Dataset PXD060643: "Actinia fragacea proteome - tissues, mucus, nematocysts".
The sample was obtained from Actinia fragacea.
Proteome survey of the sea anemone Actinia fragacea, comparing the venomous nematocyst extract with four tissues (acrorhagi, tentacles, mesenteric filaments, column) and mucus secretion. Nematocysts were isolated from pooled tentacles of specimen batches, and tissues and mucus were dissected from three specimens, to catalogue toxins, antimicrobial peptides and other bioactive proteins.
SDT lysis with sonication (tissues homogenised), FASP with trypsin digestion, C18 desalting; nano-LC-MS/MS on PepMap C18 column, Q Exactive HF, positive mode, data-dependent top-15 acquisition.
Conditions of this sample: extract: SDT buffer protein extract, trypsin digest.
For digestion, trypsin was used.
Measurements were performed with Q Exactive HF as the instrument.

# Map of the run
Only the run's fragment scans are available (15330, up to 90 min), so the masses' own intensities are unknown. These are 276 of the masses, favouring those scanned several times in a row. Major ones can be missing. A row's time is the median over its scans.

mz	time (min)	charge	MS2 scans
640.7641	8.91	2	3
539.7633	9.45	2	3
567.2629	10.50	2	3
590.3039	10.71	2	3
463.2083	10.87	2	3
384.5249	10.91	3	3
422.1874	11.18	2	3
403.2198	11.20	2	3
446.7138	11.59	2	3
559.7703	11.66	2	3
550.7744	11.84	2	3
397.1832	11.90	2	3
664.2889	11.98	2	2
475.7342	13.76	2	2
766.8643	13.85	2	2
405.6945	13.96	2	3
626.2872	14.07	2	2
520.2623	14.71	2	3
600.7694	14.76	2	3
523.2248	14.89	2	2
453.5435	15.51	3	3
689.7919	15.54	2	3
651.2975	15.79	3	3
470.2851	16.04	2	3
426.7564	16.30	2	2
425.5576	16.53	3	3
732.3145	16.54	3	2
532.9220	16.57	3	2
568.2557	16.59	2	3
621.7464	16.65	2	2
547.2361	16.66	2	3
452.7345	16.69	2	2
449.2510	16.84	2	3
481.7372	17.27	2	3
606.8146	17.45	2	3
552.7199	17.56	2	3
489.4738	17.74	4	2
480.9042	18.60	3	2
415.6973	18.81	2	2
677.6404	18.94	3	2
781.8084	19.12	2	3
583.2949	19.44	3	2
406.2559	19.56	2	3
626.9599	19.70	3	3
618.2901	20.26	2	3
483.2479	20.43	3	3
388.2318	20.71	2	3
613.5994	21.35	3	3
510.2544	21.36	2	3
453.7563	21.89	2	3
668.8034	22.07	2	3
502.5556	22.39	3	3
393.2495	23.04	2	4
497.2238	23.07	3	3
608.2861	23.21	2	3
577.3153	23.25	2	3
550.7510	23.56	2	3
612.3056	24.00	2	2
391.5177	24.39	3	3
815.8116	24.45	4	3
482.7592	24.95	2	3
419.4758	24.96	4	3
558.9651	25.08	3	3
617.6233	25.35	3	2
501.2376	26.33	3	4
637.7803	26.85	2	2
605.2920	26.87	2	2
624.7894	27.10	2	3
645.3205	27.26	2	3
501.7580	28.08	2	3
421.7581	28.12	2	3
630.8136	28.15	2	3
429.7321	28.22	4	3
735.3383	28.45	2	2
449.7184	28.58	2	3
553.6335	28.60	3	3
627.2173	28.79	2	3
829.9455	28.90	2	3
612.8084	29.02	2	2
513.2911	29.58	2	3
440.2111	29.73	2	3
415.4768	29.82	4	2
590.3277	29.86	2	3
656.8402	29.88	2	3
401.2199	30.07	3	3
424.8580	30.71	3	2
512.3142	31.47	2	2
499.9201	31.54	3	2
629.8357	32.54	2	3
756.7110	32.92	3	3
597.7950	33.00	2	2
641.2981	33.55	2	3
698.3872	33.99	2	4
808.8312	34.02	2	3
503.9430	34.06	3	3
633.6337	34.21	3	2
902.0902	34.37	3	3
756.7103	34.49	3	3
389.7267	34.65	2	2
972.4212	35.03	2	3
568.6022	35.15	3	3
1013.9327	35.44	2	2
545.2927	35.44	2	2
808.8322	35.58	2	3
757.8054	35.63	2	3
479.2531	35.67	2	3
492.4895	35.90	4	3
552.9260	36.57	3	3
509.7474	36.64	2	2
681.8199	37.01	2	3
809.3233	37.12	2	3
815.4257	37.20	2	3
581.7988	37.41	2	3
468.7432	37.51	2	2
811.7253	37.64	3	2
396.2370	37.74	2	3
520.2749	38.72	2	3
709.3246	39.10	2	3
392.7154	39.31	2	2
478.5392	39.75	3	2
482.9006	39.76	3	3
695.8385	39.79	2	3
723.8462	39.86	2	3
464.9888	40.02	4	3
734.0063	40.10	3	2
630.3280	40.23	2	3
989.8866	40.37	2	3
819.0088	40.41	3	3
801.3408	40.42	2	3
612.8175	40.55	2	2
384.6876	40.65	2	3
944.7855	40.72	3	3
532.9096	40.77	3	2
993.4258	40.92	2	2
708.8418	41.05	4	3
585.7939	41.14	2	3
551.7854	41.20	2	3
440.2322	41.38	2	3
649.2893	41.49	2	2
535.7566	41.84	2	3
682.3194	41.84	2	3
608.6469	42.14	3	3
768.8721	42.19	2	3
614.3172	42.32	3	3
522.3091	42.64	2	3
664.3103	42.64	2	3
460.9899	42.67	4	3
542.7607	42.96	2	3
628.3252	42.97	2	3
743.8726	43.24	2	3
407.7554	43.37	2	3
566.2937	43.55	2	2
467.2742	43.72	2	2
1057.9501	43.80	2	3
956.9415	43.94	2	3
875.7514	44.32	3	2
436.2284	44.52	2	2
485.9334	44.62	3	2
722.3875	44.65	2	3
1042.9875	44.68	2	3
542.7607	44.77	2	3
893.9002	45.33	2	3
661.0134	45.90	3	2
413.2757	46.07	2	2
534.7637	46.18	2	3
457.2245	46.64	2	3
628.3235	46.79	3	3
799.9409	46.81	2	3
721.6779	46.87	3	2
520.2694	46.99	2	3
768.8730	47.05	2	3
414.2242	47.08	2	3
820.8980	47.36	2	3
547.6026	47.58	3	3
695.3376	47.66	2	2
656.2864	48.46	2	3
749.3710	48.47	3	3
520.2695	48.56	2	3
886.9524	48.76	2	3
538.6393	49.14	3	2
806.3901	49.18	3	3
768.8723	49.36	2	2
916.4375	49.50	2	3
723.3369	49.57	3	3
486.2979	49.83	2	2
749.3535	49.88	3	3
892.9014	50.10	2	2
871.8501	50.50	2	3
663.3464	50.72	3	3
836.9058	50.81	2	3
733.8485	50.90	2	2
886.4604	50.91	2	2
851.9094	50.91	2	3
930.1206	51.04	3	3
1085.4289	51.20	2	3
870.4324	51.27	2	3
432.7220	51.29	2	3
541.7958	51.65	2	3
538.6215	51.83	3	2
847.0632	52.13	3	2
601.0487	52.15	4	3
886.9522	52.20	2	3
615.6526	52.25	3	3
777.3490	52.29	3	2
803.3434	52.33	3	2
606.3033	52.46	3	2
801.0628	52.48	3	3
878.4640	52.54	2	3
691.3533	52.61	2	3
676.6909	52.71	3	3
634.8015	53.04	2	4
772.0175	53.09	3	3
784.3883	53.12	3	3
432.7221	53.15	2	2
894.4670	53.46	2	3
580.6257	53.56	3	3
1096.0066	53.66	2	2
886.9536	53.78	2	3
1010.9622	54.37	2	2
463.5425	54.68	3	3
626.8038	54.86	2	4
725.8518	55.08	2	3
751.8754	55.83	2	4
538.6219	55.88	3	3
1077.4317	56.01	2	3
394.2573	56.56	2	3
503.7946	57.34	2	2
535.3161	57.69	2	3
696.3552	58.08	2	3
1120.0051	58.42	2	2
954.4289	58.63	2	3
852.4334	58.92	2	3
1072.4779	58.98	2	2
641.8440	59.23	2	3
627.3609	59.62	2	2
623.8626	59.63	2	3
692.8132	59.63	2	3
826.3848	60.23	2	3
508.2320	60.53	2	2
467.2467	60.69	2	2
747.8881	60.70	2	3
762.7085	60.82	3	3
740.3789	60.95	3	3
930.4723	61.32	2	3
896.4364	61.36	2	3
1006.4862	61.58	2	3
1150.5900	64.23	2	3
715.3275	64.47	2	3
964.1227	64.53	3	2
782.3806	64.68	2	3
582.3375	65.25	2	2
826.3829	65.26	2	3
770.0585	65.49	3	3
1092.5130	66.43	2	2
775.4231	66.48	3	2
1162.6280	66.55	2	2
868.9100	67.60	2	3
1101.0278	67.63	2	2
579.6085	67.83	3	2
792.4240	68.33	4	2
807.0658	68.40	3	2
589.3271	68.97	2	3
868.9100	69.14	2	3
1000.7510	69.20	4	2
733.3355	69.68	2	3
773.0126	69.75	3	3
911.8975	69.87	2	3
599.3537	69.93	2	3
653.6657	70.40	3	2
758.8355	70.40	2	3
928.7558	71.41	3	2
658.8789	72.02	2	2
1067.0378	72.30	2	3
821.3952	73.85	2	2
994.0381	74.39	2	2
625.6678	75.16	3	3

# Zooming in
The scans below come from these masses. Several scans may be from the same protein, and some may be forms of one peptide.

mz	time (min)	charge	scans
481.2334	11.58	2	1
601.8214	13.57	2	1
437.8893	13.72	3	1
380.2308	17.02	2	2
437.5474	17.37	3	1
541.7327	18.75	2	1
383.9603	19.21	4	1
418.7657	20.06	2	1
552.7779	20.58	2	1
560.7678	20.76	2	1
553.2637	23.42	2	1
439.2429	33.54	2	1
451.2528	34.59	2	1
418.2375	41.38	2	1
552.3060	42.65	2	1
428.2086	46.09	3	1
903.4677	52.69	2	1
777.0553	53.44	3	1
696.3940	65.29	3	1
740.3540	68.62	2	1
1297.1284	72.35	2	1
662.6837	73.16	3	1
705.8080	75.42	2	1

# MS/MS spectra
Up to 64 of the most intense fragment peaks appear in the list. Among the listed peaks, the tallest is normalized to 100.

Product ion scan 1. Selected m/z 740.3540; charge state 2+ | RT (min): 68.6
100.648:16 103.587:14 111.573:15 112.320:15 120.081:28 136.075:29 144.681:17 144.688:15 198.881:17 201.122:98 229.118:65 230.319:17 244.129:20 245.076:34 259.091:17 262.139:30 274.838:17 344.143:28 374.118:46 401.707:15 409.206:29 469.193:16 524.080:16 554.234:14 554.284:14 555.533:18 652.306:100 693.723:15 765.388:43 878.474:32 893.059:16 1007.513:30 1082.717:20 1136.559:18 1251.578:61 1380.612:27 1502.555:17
Fragment matches:
ion	m/z
y2+	262.139
y3+	409.206
y5+	652.306
y6+	765.388
y7+	878.474
y8+	1007.513
y9+	1136.559
y10+	1251.578
y11+	1380.612
b2+	229.118
b3+	344.143
y2-H2O+	244.129
a2+	201.122
internal ED	245.076
internal EE	259.091
internal EDE	374.118
Imm-F	120.081
Rank 1: VEDEELIGWFDK (confidence 99%)
Protein: Neural cell adhesion molecule 2-like isoform X1 (LOC116303033, A0A6P8IN98, Actinia tenebrosa)

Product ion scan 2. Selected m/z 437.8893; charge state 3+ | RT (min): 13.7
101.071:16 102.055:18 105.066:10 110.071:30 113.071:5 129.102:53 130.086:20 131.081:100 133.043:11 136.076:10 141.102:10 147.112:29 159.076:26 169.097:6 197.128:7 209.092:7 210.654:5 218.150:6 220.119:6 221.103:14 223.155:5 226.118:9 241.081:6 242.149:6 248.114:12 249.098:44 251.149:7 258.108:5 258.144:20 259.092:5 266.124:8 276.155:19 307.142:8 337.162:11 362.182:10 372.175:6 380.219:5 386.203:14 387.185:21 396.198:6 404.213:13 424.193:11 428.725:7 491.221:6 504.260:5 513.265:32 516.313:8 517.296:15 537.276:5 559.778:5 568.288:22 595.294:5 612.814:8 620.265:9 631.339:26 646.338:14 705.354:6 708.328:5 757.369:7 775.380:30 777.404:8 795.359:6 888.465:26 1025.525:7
Fragment matches:
ion	m/z
y1+	147.112
y2+	276.155
y3+	404.213
y4+	517.296
y5+	646.338
y6+	775.380
y7+	888.465
y8+	1025.525
y8++	513.265
y10++	612.814
b2+	159.076
b4+	424.193
b5+	537.276
b7+	795.359
y1-H2O+	129.102
y1-NH3+	130.086
y2-H2O+	258.144
y3-H2O+	386.203
y3-NH3+	387.185
y6-H2O+	757.369
y8-H2O++	504.260
y9-H2O++	568.288
a2+	131.081
a4+	396.198
internal HI-CO	223.155
internal EE-H2O	241.081
internal IQ	242.149
internal HI	251.149
internal QE	258.108
internal EE	259.092
internal QH	266.124
internal AQH	337.162
internal IEE	372.175
Imm-Q	101.071
Imm-E	102.055
Imm-H	110.071
Rank 1: SAQHIEEIQEK (confidence 99%)
Protein: Myosin-10-like (LOC116307794, A0A6P8J216, Actinia tenebrosa)

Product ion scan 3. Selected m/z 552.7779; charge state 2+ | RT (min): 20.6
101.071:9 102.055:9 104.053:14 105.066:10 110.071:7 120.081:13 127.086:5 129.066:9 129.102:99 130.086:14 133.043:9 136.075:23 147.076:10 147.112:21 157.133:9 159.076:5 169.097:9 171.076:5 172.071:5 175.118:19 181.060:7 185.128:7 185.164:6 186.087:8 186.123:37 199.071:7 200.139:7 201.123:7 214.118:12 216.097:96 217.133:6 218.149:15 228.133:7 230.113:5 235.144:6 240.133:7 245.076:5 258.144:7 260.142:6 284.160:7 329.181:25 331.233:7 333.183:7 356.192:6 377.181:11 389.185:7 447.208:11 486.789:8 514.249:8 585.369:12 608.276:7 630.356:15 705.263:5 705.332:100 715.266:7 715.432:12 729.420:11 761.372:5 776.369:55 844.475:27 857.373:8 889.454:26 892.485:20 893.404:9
Fragment matches:
ion	m/z
y1+	175.118
y5+	608.276
y6+	705.332
y7+	776.369
y8+	889.454
b2+	216.097
b3+	329.181
b2-NH3+	199.071
Imm-M	104.053
Rank 1: TNIAPNTAM[Oxidation]R (confidence 99%)
Protein: Xanthine dehydrogenase/oxidase-like isoform X1 (LOC116306789, A0A6P8IZV5, Actinia tenebrosa)
Another precursor seems to contribute: NVYVGAQVQK, 2+, precursor 553.30. Ions: y1+ 147.112, b2+ 214.118, b3+ 377.181, y6+ 630.356, y7+ 729.420, y8+ 892.485

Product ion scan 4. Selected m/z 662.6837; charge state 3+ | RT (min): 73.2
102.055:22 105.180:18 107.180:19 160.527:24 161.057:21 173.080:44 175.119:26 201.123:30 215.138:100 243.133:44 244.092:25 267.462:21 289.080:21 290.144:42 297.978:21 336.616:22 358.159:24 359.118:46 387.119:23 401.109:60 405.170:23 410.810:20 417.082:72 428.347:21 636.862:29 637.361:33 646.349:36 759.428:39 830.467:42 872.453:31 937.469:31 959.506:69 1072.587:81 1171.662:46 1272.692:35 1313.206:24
Fragment matches: no assignments
Rank 1: no peptide assigned

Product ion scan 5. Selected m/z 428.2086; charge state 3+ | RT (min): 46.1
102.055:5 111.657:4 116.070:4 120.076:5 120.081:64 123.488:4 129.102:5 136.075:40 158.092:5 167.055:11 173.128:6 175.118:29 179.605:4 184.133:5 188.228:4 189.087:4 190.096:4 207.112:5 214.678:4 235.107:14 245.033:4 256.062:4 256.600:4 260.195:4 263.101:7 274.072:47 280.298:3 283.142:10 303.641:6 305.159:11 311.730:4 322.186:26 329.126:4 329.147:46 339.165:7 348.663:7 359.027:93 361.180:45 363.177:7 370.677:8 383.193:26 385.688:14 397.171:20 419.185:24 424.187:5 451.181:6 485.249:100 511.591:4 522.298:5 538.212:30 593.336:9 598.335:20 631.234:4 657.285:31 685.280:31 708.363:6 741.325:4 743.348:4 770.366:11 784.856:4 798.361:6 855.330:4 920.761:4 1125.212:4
Fragment matches: no assignments
Rank 1: not identified

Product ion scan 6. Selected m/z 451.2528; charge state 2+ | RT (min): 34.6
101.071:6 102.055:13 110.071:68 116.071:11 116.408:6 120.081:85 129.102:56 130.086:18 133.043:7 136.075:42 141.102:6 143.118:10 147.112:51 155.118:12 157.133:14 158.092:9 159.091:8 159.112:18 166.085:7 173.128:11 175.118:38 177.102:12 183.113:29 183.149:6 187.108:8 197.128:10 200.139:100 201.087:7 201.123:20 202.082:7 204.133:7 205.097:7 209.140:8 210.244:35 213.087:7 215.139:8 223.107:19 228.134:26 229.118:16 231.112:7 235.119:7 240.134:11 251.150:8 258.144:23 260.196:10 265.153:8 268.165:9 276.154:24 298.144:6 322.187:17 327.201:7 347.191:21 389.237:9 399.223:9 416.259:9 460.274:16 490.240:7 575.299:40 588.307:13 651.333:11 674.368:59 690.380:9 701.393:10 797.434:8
Fragment matches:
ion	m/z
y1+	147.112
y2+	276.154
y3+	347.191
y4+	460.274
y5+	575.299
y6+	674.368
b2+	228.134
b3+	327.201
y1-H2O+	129.102
y1-NH3+	130.086
y2-H2O+	258.144
a2+	200.139
internal VDLA	399.223
Imm-E	102.055
Rank 1: NLVDLAEK (confidence 99%)
Protein: CAP-Gly domain-containing linker protein 1-like (LOC116296118, A0A6P8I5A1, Actinia tenebrosa)

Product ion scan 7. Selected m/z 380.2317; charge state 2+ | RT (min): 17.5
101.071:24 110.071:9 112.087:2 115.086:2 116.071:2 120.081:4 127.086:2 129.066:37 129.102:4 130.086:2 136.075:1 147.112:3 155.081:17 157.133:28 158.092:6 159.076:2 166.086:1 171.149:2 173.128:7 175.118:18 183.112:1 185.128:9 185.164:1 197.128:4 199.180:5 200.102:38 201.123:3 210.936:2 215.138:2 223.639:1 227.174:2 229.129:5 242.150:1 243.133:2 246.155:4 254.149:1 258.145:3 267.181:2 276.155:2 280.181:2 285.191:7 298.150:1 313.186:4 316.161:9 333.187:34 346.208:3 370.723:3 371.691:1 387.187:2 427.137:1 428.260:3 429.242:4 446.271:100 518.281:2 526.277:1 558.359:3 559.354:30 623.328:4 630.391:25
Fragment matches: no assignments
Rank 1: no peptide assigned

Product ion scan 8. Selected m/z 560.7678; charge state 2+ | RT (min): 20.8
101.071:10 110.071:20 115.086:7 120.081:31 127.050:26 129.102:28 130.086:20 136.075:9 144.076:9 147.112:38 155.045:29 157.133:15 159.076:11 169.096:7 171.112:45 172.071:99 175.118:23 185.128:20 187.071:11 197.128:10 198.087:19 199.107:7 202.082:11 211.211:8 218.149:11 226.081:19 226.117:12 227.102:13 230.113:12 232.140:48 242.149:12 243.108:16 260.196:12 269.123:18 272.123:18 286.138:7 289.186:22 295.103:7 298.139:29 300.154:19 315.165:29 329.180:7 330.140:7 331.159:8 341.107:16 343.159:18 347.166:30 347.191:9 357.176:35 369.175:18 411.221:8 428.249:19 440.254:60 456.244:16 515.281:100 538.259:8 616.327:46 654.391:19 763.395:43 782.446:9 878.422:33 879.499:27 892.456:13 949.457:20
Fragment matches:
ion	m/z
y1+	147.112
y2+	218.149
y3+	289.186
y5+	515.281
y6+	616.327
y7+	763.395
y8+	878.422
y9+	949.457
b2+	172.071
b3+	243.108
y1-H2O+	129.102
y1-NH3+	130.086
y6-NH3++	300.154
b2-NH3+	155.045
b3-NH3+	226.081
b4-NH3+	341.107
a2+	144.076
internal AD-CO	159.076
internal TP-CO	171.112
internal AD	187.071
internal TP	199.107
internal PE	227.102
internal EAA	272.123
internal PEA	298.139
internal PEAA	369.175
Imm-F	120.081
Rank 1: GNADFTPEAAK (confidence 99%)
Protein: Death-associated protein 1-like (LOC116287174, A0A6P8GZT7, Actinia tenebrosa)

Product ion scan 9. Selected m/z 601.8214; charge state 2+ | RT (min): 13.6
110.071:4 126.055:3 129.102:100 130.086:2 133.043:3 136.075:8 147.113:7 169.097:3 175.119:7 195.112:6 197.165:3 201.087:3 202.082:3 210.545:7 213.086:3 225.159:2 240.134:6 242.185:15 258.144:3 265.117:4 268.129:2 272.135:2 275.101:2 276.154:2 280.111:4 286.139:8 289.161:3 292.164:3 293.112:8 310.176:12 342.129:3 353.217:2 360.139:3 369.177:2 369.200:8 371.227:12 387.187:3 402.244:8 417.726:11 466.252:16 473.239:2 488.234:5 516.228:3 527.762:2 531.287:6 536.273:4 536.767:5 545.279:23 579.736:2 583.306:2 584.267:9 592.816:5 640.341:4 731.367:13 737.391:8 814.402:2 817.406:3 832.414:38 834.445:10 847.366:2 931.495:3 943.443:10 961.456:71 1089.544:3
Fragment matches:
ion	m/z
y1+	175.119
y2+	289.161
y3+	402.244
y4+	531.287
y6+	731.367
y7+	832.414
y8+	961.456
y9+	1089.544
y9++	545.279
b2+	242.185
b3+	371.227
y2-NH3+	272.135
y7-H2O+	814.402
y8-H2O+	943.443
y9-H2O++	536.273
y9-NH3++	536.767
b2-NH3+	225.159
b3-H2O+	353.217
b5-H2O+	583.306
parent-H2O++	592.816
internal EA	201.087
internal KE-H2O	240.134
internal KE	258.144
internal ETE-H2O	342.129
internal ETE	360.139
internal KETE	488.234
Rank 1: LKETEAEINR (confidence 99%)
Protein: Myosin-10-like (LOC116307794, A0A6P8J216, Actinia tenebrosa)

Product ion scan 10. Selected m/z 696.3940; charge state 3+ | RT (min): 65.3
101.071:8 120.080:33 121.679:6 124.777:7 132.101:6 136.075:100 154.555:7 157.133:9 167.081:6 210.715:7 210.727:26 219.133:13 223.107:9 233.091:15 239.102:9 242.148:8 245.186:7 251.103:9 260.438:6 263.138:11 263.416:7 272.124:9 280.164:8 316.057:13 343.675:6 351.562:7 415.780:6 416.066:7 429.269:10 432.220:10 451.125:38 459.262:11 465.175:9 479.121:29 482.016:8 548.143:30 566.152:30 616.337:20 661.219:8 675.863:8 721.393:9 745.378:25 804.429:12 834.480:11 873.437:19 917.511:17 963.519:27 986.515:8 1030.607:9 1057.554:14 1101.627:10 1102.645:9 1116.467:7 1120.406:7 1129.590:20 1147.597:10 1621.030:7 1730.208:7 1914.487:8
Fragment matches:
ion	m/z
y3+	432.220
y5+	616.337
y6+	745.378
y7+	873.437
y8+	986.515
y9+	1057.554
b8+	804.429
b9+	917.511
b9++	459.262
b10+	1030.607
b11+	1101.627
Imm-Q	101.071
Rank 1: APAHVSLQLLALQEALQER (confidence 90%)
Protein: CAP-Gly domain-containing linker protein 1-like (LOC116296118, A0A6P8I5A1, Actinia tenebrosa)

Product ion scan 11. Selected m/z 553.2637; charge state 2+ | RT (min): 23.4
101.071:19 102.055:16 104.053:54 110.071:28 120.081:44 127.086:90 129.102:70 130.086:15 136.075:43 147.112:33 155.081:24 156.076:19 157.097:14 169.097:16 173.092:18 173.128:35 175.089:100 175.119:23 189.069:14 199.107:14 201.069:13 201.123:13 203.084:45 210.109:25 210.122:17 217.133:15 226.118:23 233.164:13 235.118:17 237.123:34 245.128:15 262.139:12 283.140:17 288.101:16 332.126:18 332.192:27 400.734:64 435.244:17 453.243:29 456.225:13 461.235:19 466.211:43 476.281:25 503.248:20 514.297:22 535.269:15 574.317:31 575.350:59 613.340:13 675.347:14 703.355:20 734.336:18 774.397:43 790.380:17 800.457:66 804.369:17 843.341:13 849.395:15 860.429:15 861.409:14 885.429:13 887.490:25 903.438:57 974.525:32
Fragment matches: no assignments
Rank 1: unassigned

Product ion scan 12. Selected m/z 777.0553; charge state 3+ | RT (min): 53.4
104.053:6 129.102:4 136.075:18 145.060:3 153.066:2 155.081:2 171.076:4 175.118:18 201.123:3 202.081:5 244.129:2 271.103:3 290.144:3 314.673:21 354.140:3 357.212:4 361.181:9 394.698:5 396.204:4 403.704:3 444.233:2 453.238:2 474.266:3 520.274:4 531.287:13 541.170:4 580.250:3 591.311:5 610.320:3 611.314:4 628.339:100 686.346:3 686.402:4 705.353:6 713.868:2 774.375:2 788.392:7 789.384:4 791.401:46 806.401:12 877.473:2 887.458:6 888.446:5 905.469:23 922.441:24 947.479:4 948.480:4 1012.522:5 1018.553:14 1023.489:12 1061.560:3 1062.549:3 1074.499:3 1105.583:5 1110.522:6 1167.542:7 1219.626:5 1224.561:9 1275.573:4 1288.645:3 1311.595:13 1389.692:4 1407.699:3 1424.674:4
Fragment matches:
ion	m/z
y1+	175.118
y2+	290.144
y3+	361.181
y4+	474.266
y5+	531.287
y6+	628.339
y6++	314.673
y7+	791.401
y7++	396.204
y8+	922.441
y9+	1023.489
y10+	1110.522
y11+	1167.542
y12+	1224.561
y13+	1311.595
y14+	1424.674
b2+	244.129
b3+	357.212
b4+	520.274
b5+	591.311
b6+	705.353
b7+	806.401
b7++	403.704
b8+	905.469
b8++	453.238
b9+	1018.553
b10+	1105.583
b12+	1219.626
b12++	610.320
b14+	1407.699
y6-NH3+	611.314
y7-NH3+	774.375
b7-H2O+	788.392
b7-H2O++	394.698
b8-H2O+	887.458
b8-NH3+	888.446
b8-H2O++	444.233
b13-H2O+	1288.645
b14-H2O+	1389.692
a8+	877.473
internal SG	145.060
internal PG	155.081
internal TV	201.123
internal SGG	202.081
Imm-M	104.053
Imm-Y	136.075
Rank 1: KDLYANTVLSGGSTMYPGIADR (confidence 99%)
Protein: Actin, cytoplasmic-like (LOC116301916, A0A6P8IJM9, Actinia tenebrosa)

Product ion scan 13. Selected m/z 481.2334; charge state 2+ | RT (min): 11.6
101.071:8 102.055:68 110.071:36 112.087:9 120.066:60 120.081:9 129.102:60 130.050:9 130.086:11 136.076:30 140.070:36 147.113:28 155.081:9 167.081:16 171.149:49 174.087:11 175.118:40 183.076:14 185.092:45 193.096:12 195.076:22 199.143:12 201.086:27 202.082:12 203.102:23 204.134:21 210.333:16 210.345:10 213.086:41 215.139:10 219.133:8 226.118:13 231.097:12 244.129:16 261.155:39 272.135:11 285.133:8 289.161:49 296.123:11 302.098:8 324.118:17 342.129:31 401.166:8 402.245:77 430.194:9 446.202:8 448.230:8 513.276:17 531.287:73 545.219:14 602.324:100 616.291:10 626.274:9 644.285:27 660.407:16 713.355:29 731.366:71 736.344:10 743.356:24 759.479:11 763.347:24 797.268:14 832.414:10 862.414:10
Against scan 9, this peptide measures about 241.18 Da lighter. Recurring here: scan 9's y1+, y2+, y3+, y4+, y6+ and y7+.
Fragment matches:
ion	m/z
y1+	175.118
y2+	289.161
y3+	402.245
y4+	531.287
y5+	602.324
y6+	731.366
y7+	832.414
b2+	231.097
y2-NH3+	272.135
y4-H2O+	513.276
y6-H2O+	713.355
b2-H2O+	213.086
b3-H2O+	342.129
a1+	102.055
a2+	203.102
internal EA-H2O	183.076
internal EA	201.086
Imm-R-NH3	112.087
Rank 1: ETEAEINR (confidence 99%)
Protein: Myosin-10-like (LOC116307794, A0A6P8J216, Actinia tenebrosa)

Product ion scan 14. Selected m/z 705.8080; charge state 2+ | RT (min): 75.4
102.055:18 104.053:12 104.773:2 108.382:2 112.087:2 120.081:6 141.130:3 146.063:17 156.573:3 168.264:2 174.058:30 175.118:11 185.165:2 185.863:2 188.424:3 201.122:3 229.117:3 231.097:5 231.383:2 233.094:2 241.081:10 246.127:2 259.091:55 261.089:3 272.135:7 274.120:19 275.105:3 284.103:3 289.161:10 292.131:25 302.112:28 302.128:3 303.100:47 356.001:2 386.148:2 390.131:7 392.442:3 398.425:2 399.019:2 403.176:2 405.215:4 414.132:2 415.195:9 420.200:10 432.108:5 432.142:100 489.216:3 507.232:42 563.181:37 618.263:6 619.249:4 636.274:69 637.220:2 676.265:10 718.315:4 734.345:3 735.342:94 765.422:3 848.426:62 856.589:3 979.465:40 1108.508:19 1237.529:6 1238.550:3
Fragment matches:
ion	m/z
y1+	175.118
y2+	289.161
y3+	420.200
y4+	507.232
y5+	636.274
y6+	735.342
y7+	848.426
y8+	979.465
y9+	1108.508
b1+	174.058
b2+	303.100
b3+	432.142
b4+	563.181
b5+	676.265
y2-NH3+	272.135
y3-NH3+	403.176
y5-H2O+	618.263
y5-NH3+	619.249
y6-NH3+	718.315
b3-H2O+	414.132
a1+	146.063
a2+	275.105
internal VE-CO	201.122
internal VE	229.117
internal EE-CO	231.097
internal EM-CO	233.094
internal EE-H2O	241.081
internal EE	259.091
internal EM	261.089
internal EEM	390.131
Imm-E	102.055
Imm-M	104.053
Imm-R-NH3	112.087
Rank 1: [Acetyl]-MEEMLVESMNR (confidence 99%)
Protein: Dolichyl-diphosphooligosaccharide-protein glycosyltransferase subunit TMEM258 (LOC116306875, A0A6P8J078, Actinia tenebrosa)

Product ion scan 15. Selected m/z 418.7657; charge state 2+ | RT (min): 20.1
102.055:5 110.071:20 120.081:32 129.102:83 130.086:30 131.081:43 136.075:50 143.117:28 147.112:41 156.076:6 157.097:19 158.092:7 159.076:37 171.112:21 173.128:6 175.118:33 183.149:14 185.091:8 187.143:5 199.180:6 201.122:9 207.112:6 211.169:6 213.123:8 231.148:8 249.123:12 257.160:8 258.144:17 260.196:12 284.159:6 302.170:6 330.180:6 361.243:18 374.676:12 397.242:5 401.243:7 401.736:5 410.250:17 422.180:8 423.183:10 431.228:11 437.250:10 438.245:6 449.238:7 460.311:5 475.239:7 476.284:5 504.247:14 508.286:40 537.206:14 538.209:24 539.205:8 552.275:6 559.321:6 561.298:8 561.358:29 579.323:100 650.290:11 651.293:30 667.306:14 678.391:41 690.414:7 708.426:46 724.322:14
Fragment matches:
ion	m/z
y1+	147.112
y2+	260.196
y3+	361.243
y4+	460.311
y5+	561.358
y6+	708.426
b4+	476.284
b6+	690.414
y1-H2O+	129.102
y1-NH3+	130.086
b5-H2O+	559.321
parent-NH3++	410.250
internal TVT-H2O	284.159
internal TVT	302.170
internal FTVT	449.238
Imm-F	120.081
Rank 1: KFTVTIK (confidence 99%)
Protein: phosphoglucomutase (alpha-D-glucose-1,6-bisphosphate-dependent) (LOC116307973, A0A6P8J8R7, Actinia tenebrosa)

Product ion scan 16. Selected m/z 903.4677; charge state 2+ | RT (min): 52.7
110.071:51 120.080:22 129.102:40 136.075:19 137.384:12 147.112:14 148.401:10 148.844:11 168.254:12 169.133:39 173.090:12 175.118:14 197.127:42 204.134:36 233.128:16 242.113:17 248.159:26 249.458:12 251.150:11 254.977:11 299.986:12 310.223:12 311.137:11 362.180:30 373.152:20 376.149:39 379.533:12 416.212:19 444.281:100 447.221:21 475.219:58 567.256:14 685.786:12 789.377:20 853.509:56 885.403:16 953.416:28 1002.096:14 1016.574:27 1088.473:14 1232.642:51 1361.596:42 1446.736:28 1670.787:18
Fragment matches:
ion	m/z
y1+	147.112
y2+	248.159
y4+	444.281
y8+	853.509
y9+	1016.574
y11+	1232.642
y13+	1446.736
b2+	197.127
b4+	475.219
b8+	953.416
y1-H2O+	129.102
a2+	169.133
a4+	447.221
internal PYD	376.149
Imm-Y	136.075
Rank 1: VPYDVSEYPVNVPVTK (confidence 99%)
Protein: Neural cell adhesion molecule 2-like isoform X1 (LOC116303033, A0A6P8IN98, Actinia tenebrosa)

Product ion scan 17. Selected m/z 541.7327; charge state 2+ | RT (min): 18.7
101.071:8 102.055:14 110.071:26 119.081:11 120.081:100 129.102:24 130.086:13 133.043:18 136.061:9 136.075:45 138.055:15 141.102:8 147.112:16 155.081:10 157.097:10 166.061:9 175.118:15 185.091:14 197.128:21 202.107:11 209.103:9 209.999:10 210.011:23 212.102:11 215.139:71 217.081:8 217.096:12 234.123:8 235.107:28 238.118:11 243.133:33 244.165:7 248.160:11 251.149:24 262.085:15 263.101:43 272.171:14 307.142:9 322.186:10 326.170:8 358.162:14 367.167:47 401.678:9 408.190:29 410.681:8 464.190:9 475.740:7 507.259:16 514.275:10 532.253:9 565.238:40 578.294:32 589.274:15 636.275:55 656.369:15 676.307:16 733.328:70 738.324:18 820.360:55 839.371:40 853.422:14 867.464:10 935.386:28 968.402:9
Fragment matches:
ion	m/z
y1+	175.118
y3+	464.190
y4+	565.238
y5+	636.275
y6+	733.328
y6++	367.167
y7+	820.360
y7++	410.681
y8+	935.386
b2+	263.101
y6-H2O++	358.162
y7-H2O++	401.678
a2+	235.107
Imm-E	102.055
Imm-F	120.081
Imm-C(cam)	133.043
Rank 1: FDSPATC[Carbamidomethyl]ER (confidence 99%)
Protein: Xanthine dehydrogenase/oxidase-like isoform X1 (LOC116306789, A0A6P8IZV5, Actinia tenebrosa)

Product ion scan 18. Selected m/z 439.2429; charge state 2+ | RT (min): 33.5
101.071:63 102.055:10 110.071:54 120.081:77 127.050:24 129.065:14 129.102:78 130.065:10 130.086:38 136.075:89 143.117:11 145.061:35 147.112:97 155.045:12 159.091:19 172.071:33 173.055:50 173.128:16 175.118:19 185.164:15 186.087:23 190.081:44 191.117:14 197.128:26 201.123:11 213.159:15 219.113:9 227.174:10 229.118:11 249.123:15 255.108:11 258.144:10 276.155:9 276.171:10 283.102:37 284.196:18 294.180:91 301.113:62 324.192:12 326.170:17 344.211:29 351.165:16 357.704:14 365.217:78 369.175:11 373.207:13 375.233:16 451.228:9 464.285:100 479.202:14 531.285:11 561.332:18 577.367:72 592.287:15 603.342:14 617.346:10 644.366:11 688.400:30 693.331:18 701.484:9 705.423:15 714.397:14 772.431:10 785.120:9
Fragment matches:
ion	m/z
y1+	147.112
y2+	294.180
y3+	365.217
y4+	464.285
y5+	577.367
y6+	705.423
b2+	173.055
b3+	301.113
y1-H2O+	129.102
y1-NH3+	130.086
y2-H2O+	276.171
y6-NH3+	688.400
b2-H2O+	155.045
b3-H2O+	283.102
a2+	145.061
internal IV-CO	185.164
internal GQ	186.087
internal AF-CO	191.117
internal IV	213.159
internal AF	219.113
internal IVA	284.196
Imm-Q	101.071
Imm-F	120.081
Rank 1: DGQIVAFK (confidence 99%)
Protein: Xanthine dehydrogenase/oxidase-like isoform X1 (LOC116306789, A0A6P8IZV5, Actinia tenebrosa)

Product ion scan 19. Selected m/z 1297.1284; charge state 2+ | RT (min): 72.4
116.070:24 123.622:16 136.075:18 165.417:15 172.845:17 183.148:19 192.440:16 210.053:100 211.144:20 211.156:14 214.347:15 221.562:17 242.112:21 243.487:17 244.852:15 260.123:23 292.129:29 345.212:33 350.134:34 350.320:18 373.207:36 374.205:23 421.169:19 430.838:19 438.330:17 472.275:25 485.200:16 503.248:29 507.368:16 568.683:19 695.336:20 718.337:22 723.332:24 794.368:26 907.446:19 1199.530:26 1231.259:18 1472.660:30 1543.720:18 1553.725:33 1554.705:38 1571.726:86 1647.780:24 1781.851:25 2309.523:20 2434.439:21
Fragment matches:
ion	m/z
y1+	116.070
b3+	260.123
b4+	373.207
b5+	472.275
b7+	718.337
b15+	1472.660
b16+	1571.726
b18+	1781.851
y2-H2O+	211.144
y7-H2O+	794.368
y8-H2O+	907.446
b3-H2O+	242.112
b16-H2O+	1553.725
a4+	345.212
internal GYA	292.129
internal YEG	350.134
internal PIY	374.205
internal EGYA	421.169
internal PIYE	503.248
internal PIYEGY	723.332
Imm-Y	136.075
Rank 1: TTGIVMDSGDGVTHTVPIYEGYALP (confidence 90%)
Protein: a variant or close relative of Actin, cytoplasmic-like (LOC116301916, A0A6P8IJM9, Actinia tenebrosa)

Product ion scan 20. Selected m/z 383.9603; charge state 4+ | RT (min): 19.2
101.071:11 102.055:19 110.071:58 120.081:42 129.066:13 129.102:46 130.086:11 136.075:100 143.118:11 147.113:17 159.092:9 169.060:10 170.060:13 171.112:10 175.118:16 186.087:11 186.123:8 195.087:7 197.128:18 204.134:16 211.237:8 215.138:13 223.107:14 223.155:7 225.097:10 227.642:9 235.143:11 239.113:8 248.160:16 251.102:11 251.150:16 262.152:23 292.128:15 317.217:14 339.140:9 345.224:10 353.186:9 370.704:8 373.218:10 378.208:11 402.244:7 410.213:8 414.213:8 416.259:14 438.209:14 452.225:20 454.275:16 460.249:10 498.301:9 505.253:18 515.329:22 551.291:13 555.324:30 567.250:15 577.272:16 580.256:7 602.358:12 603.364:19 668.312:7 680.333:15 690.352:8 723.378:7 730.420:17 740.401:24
Fragment matches:
ion	m/z
y1+	147.113
y2+	248.160
y4+	498.301
y5+	555.324
y7+	740.401
y7++	370.704
b5+	452.225
b6+	551.291
b7+	680.333
y1-H2O+	129.102
y1-NH3+	130.086
y7-NH3+	723.378
internal SHGG	339.140
Imm-Q	101.071
Imm-E	102.055
Imm-H	110.071
Rank 1: ISHGGVEIGQGLHTK (confidence 99%)
Protein: Xanthine dehydrogenase/oxidase-like isoform X1 (LOC116306789, A0A6P8IZV5, Actinia tenebrosa)
Another precursor seems to contribute: SRFEGISPTR, 3+, precursor 383.87. Ions: y1+ 175.118, y3+ 373.218, y4+ 460.249, b5+ 577.272, b6+ 690.352

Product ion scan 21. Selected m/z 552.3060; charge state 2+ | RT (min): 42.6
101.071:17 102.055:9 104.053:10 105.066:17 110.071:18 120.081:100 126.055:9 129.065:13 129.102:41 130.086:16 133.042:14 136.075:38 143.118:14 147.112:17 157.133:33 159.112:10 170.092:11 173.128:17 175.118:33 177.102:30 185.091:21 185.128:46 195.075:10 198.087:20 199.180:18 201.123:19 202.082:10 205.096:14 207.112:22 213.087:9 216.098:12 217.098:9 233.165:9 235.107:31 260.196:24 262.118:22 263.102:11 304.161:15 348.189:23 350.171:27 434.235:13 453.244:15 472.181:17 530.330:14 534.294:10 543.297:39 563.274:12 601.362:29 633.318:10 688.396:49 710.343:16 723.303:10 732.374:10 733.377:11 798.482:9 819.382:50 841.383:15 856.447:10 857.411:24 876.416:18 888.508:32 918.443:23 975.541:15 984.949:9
Fragment matches:
ion	m/z
y1+	175.118
y2+	304.161
y4+	530.330
y5+	601.362
y6+	688.396
y8+	888.508
y9+	975.541
b2+	216.098
b2-H2O+	198.087
a1+	101.071
parent-H2O++	543.297
Imm-E	102.055
Rank 1: QSSLSALIER (confidence 99%)
Protein: Poly [ADP-ribose] polymerase tankyrase-like (LOC116301320, A0A6P8IH97, Actinia tenebrosa)

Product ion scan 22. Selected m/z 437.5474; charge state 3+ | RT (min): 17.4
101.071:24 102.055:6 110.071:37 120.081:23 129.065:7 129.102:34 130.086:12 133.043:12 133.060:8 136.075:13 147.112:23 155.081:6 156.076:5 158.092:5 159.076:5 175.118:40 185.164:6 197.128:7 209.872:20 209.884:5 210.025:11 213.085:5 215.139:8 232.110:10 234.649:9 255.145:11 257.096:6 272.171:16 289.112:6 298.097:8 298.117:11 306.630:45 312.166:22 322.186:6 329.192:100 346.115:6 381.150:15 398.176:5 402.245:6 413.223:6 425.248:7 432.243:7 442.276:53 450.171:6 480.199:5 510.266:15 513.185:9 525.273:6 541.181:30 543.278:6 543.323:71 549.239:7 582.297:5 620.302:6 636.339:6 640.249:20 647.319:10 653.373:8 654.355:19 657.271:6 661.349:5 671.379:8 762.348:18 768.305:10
Fragment matches: no assignments
Rank 1: no confident match

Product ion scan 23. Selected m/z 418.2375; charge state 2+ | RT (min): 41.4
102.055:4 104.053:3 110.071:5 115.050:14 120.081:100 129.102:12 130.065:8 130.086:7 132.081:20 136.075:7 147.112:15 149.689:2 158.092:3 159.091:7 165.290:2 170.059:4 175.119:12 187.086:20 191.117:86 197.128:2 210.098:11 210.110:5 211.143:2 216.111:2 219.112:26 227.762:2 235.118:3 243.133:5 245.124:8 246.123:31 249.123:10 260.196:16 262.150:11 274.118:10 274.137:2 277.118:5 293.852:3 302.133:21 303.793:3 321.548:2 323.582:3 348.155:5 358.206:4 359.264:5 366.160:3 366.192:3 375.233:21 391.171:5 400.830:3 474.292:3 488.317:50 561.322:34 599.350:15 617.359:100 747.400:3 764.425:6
Fragment matches:
ion	m/z
y1+	175.119
y2+	262.150
y3+	375.233
y4+	488.317
y5+	617.359
y6+	764.425
b2+	219.112
b3+	348.155
y1-NH3+	158.092
y2-NH3+	245.124
y3-NH3+	358.206
y5-H2O+	599.350
y6-NH3+	747.400
a2+	191.117
internal EL	243.133
internal FE-CO	249.123
internal FE	277.118
Imm-E	102.055
Imm-F	120.081
Rank 1: AFELLSR (confidence 99%)
Protein: Aspartate aminotransferase (LOC116291719, A0A6P8HQA5, Actinia tenebrosa)

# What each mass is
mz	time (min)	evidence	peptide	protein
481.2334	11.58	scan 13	ETEAEINR	Myosin-10-like (A0A6P8J216)
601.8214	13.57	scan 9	LKETEAEINR	Myosin-10-like (A0A6P8J216)
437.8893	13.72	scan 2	SAQHIEEIQEK	Myosin-10-like (A0A6P8J216)
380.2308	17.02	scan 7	unassigned	-
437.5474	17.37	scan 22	unassigned	-
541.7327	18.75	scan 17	FDSPATC[Carbamidomethyl]ER	Xanthine dehydrogenase/oxidase-like isoform X1 (A0A6P8IZV5)
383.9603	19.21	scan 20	ISHGGVEIGQGLHTK	Xanthine dehydrogenase/oxidase-like isoform X1 (A0A6P8IZV5)
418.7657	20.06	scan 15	KFTVTIK	phosphoglucomutase (alpha-D-glucose-1,6-bisphosphate-dependent) (A0A6P8J8R7)
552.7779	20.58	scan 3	TNIAPNTAM[Oxidation]R	Xanthine dehydrogenase/oxidase-like isoform X1 (A0A6P8IZV5)
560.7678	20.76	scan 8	GNADFTPEAAK	Death-associated protein 1-like (A0A6P8GZT7)
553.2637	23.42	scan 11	unassigned	-
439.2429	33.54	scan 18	DGQIVAFK	Xanthine dehydrogenase/oxidase-like isoform X1 (A0A6P8IZV5)
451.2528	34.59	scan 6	NLVDLAEK	CAP-Gly domain-containing linker protein 1-like (A0A6P8I5A1)
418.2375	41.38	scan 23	AFELLSR	Aspartate aminotransferase (A0A6P8HQA5)
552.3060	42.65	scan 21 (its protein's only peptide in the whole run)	QSSLSALIER	Poly [ADP-ribose] polymerase tankyrase-like (A0A6P8IH97) (rests on one peptide)
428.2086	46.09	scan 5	unassigned	-
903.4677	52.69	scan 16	VPYDVSEYPVNVPVTK	Neural cell adhesion molecule 2-like isoform X1 (A0A6P8IN98)
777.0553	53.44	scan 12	KDLYANTVLSGGSTMYPGIADR	Actin, cytoplasmic-like (A0A6P8IJM9)
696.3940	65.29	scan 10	APAHVSLQLLALQEALQER	CAP-Gly domain-containing linker protein 1-like (A0A6P8I5A1)
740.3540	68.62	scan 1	VEDEELIGWFDK	Neural cell adhesion molecule 2-like isoform X1 (A0A6P8IN98)
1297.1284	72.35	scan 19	TTGIVMDSGDGVTHTVPIYEGYALP	a variant or close relative of Actin, cytoplasmic-like (A0A6P8IJM9)
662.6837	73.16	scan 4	unassigned	-
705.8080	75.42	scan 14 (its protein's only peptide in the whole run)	[Acetyl]-MEEMLVESMNR	Dolichyl-diphosphooligosaccharide-protein glycosyltransferase subunit TMEM258 (A0A6P8J078) (rests on one peptide)

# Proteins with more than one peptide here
- Scans 1 and 16: 2 peptides of Neural cell adhesion molecule 2-like isoform X1 (LOC116303033, A0A6P8IN98, Actinia tenebrosa). These scans cover residues 43-54 and 654-669 of its 862 residues.
- Scans 2, 9 and 13: 3 peptides of Myosin-10-like (LOC116307794, A0A6P8J216, Actinia tenebrosa). These scans cover residues 1189-1199 and 1326-1335 of its 1961 residues.
- Scans 3, 17, 18 and 20: 4 peptides of Xanthine dehydrogenase/oxidase-like isoform X1 (LOC116306789, A0A6P8IZV5, Actinia tenebrosa). These scans cover residues 699-706, 749-758, 877-891 and 1139-1147 of its 1163 residues.
- Scans 6 and 10: 2 peptides of CAP-Gly domain-containing linker protein 1-like (LOC116296118, A0A6P8I5A1, Actinia tenebrosa). These scans cover residues 396-414 and 469-476 of its 1427 residues.
- Scans 12 and 19: 2 peptides of Actin, cytoplasmic-like (LOC116301916, A0A6P8IJM9, Actinia tenebrosa) or of its close relatives.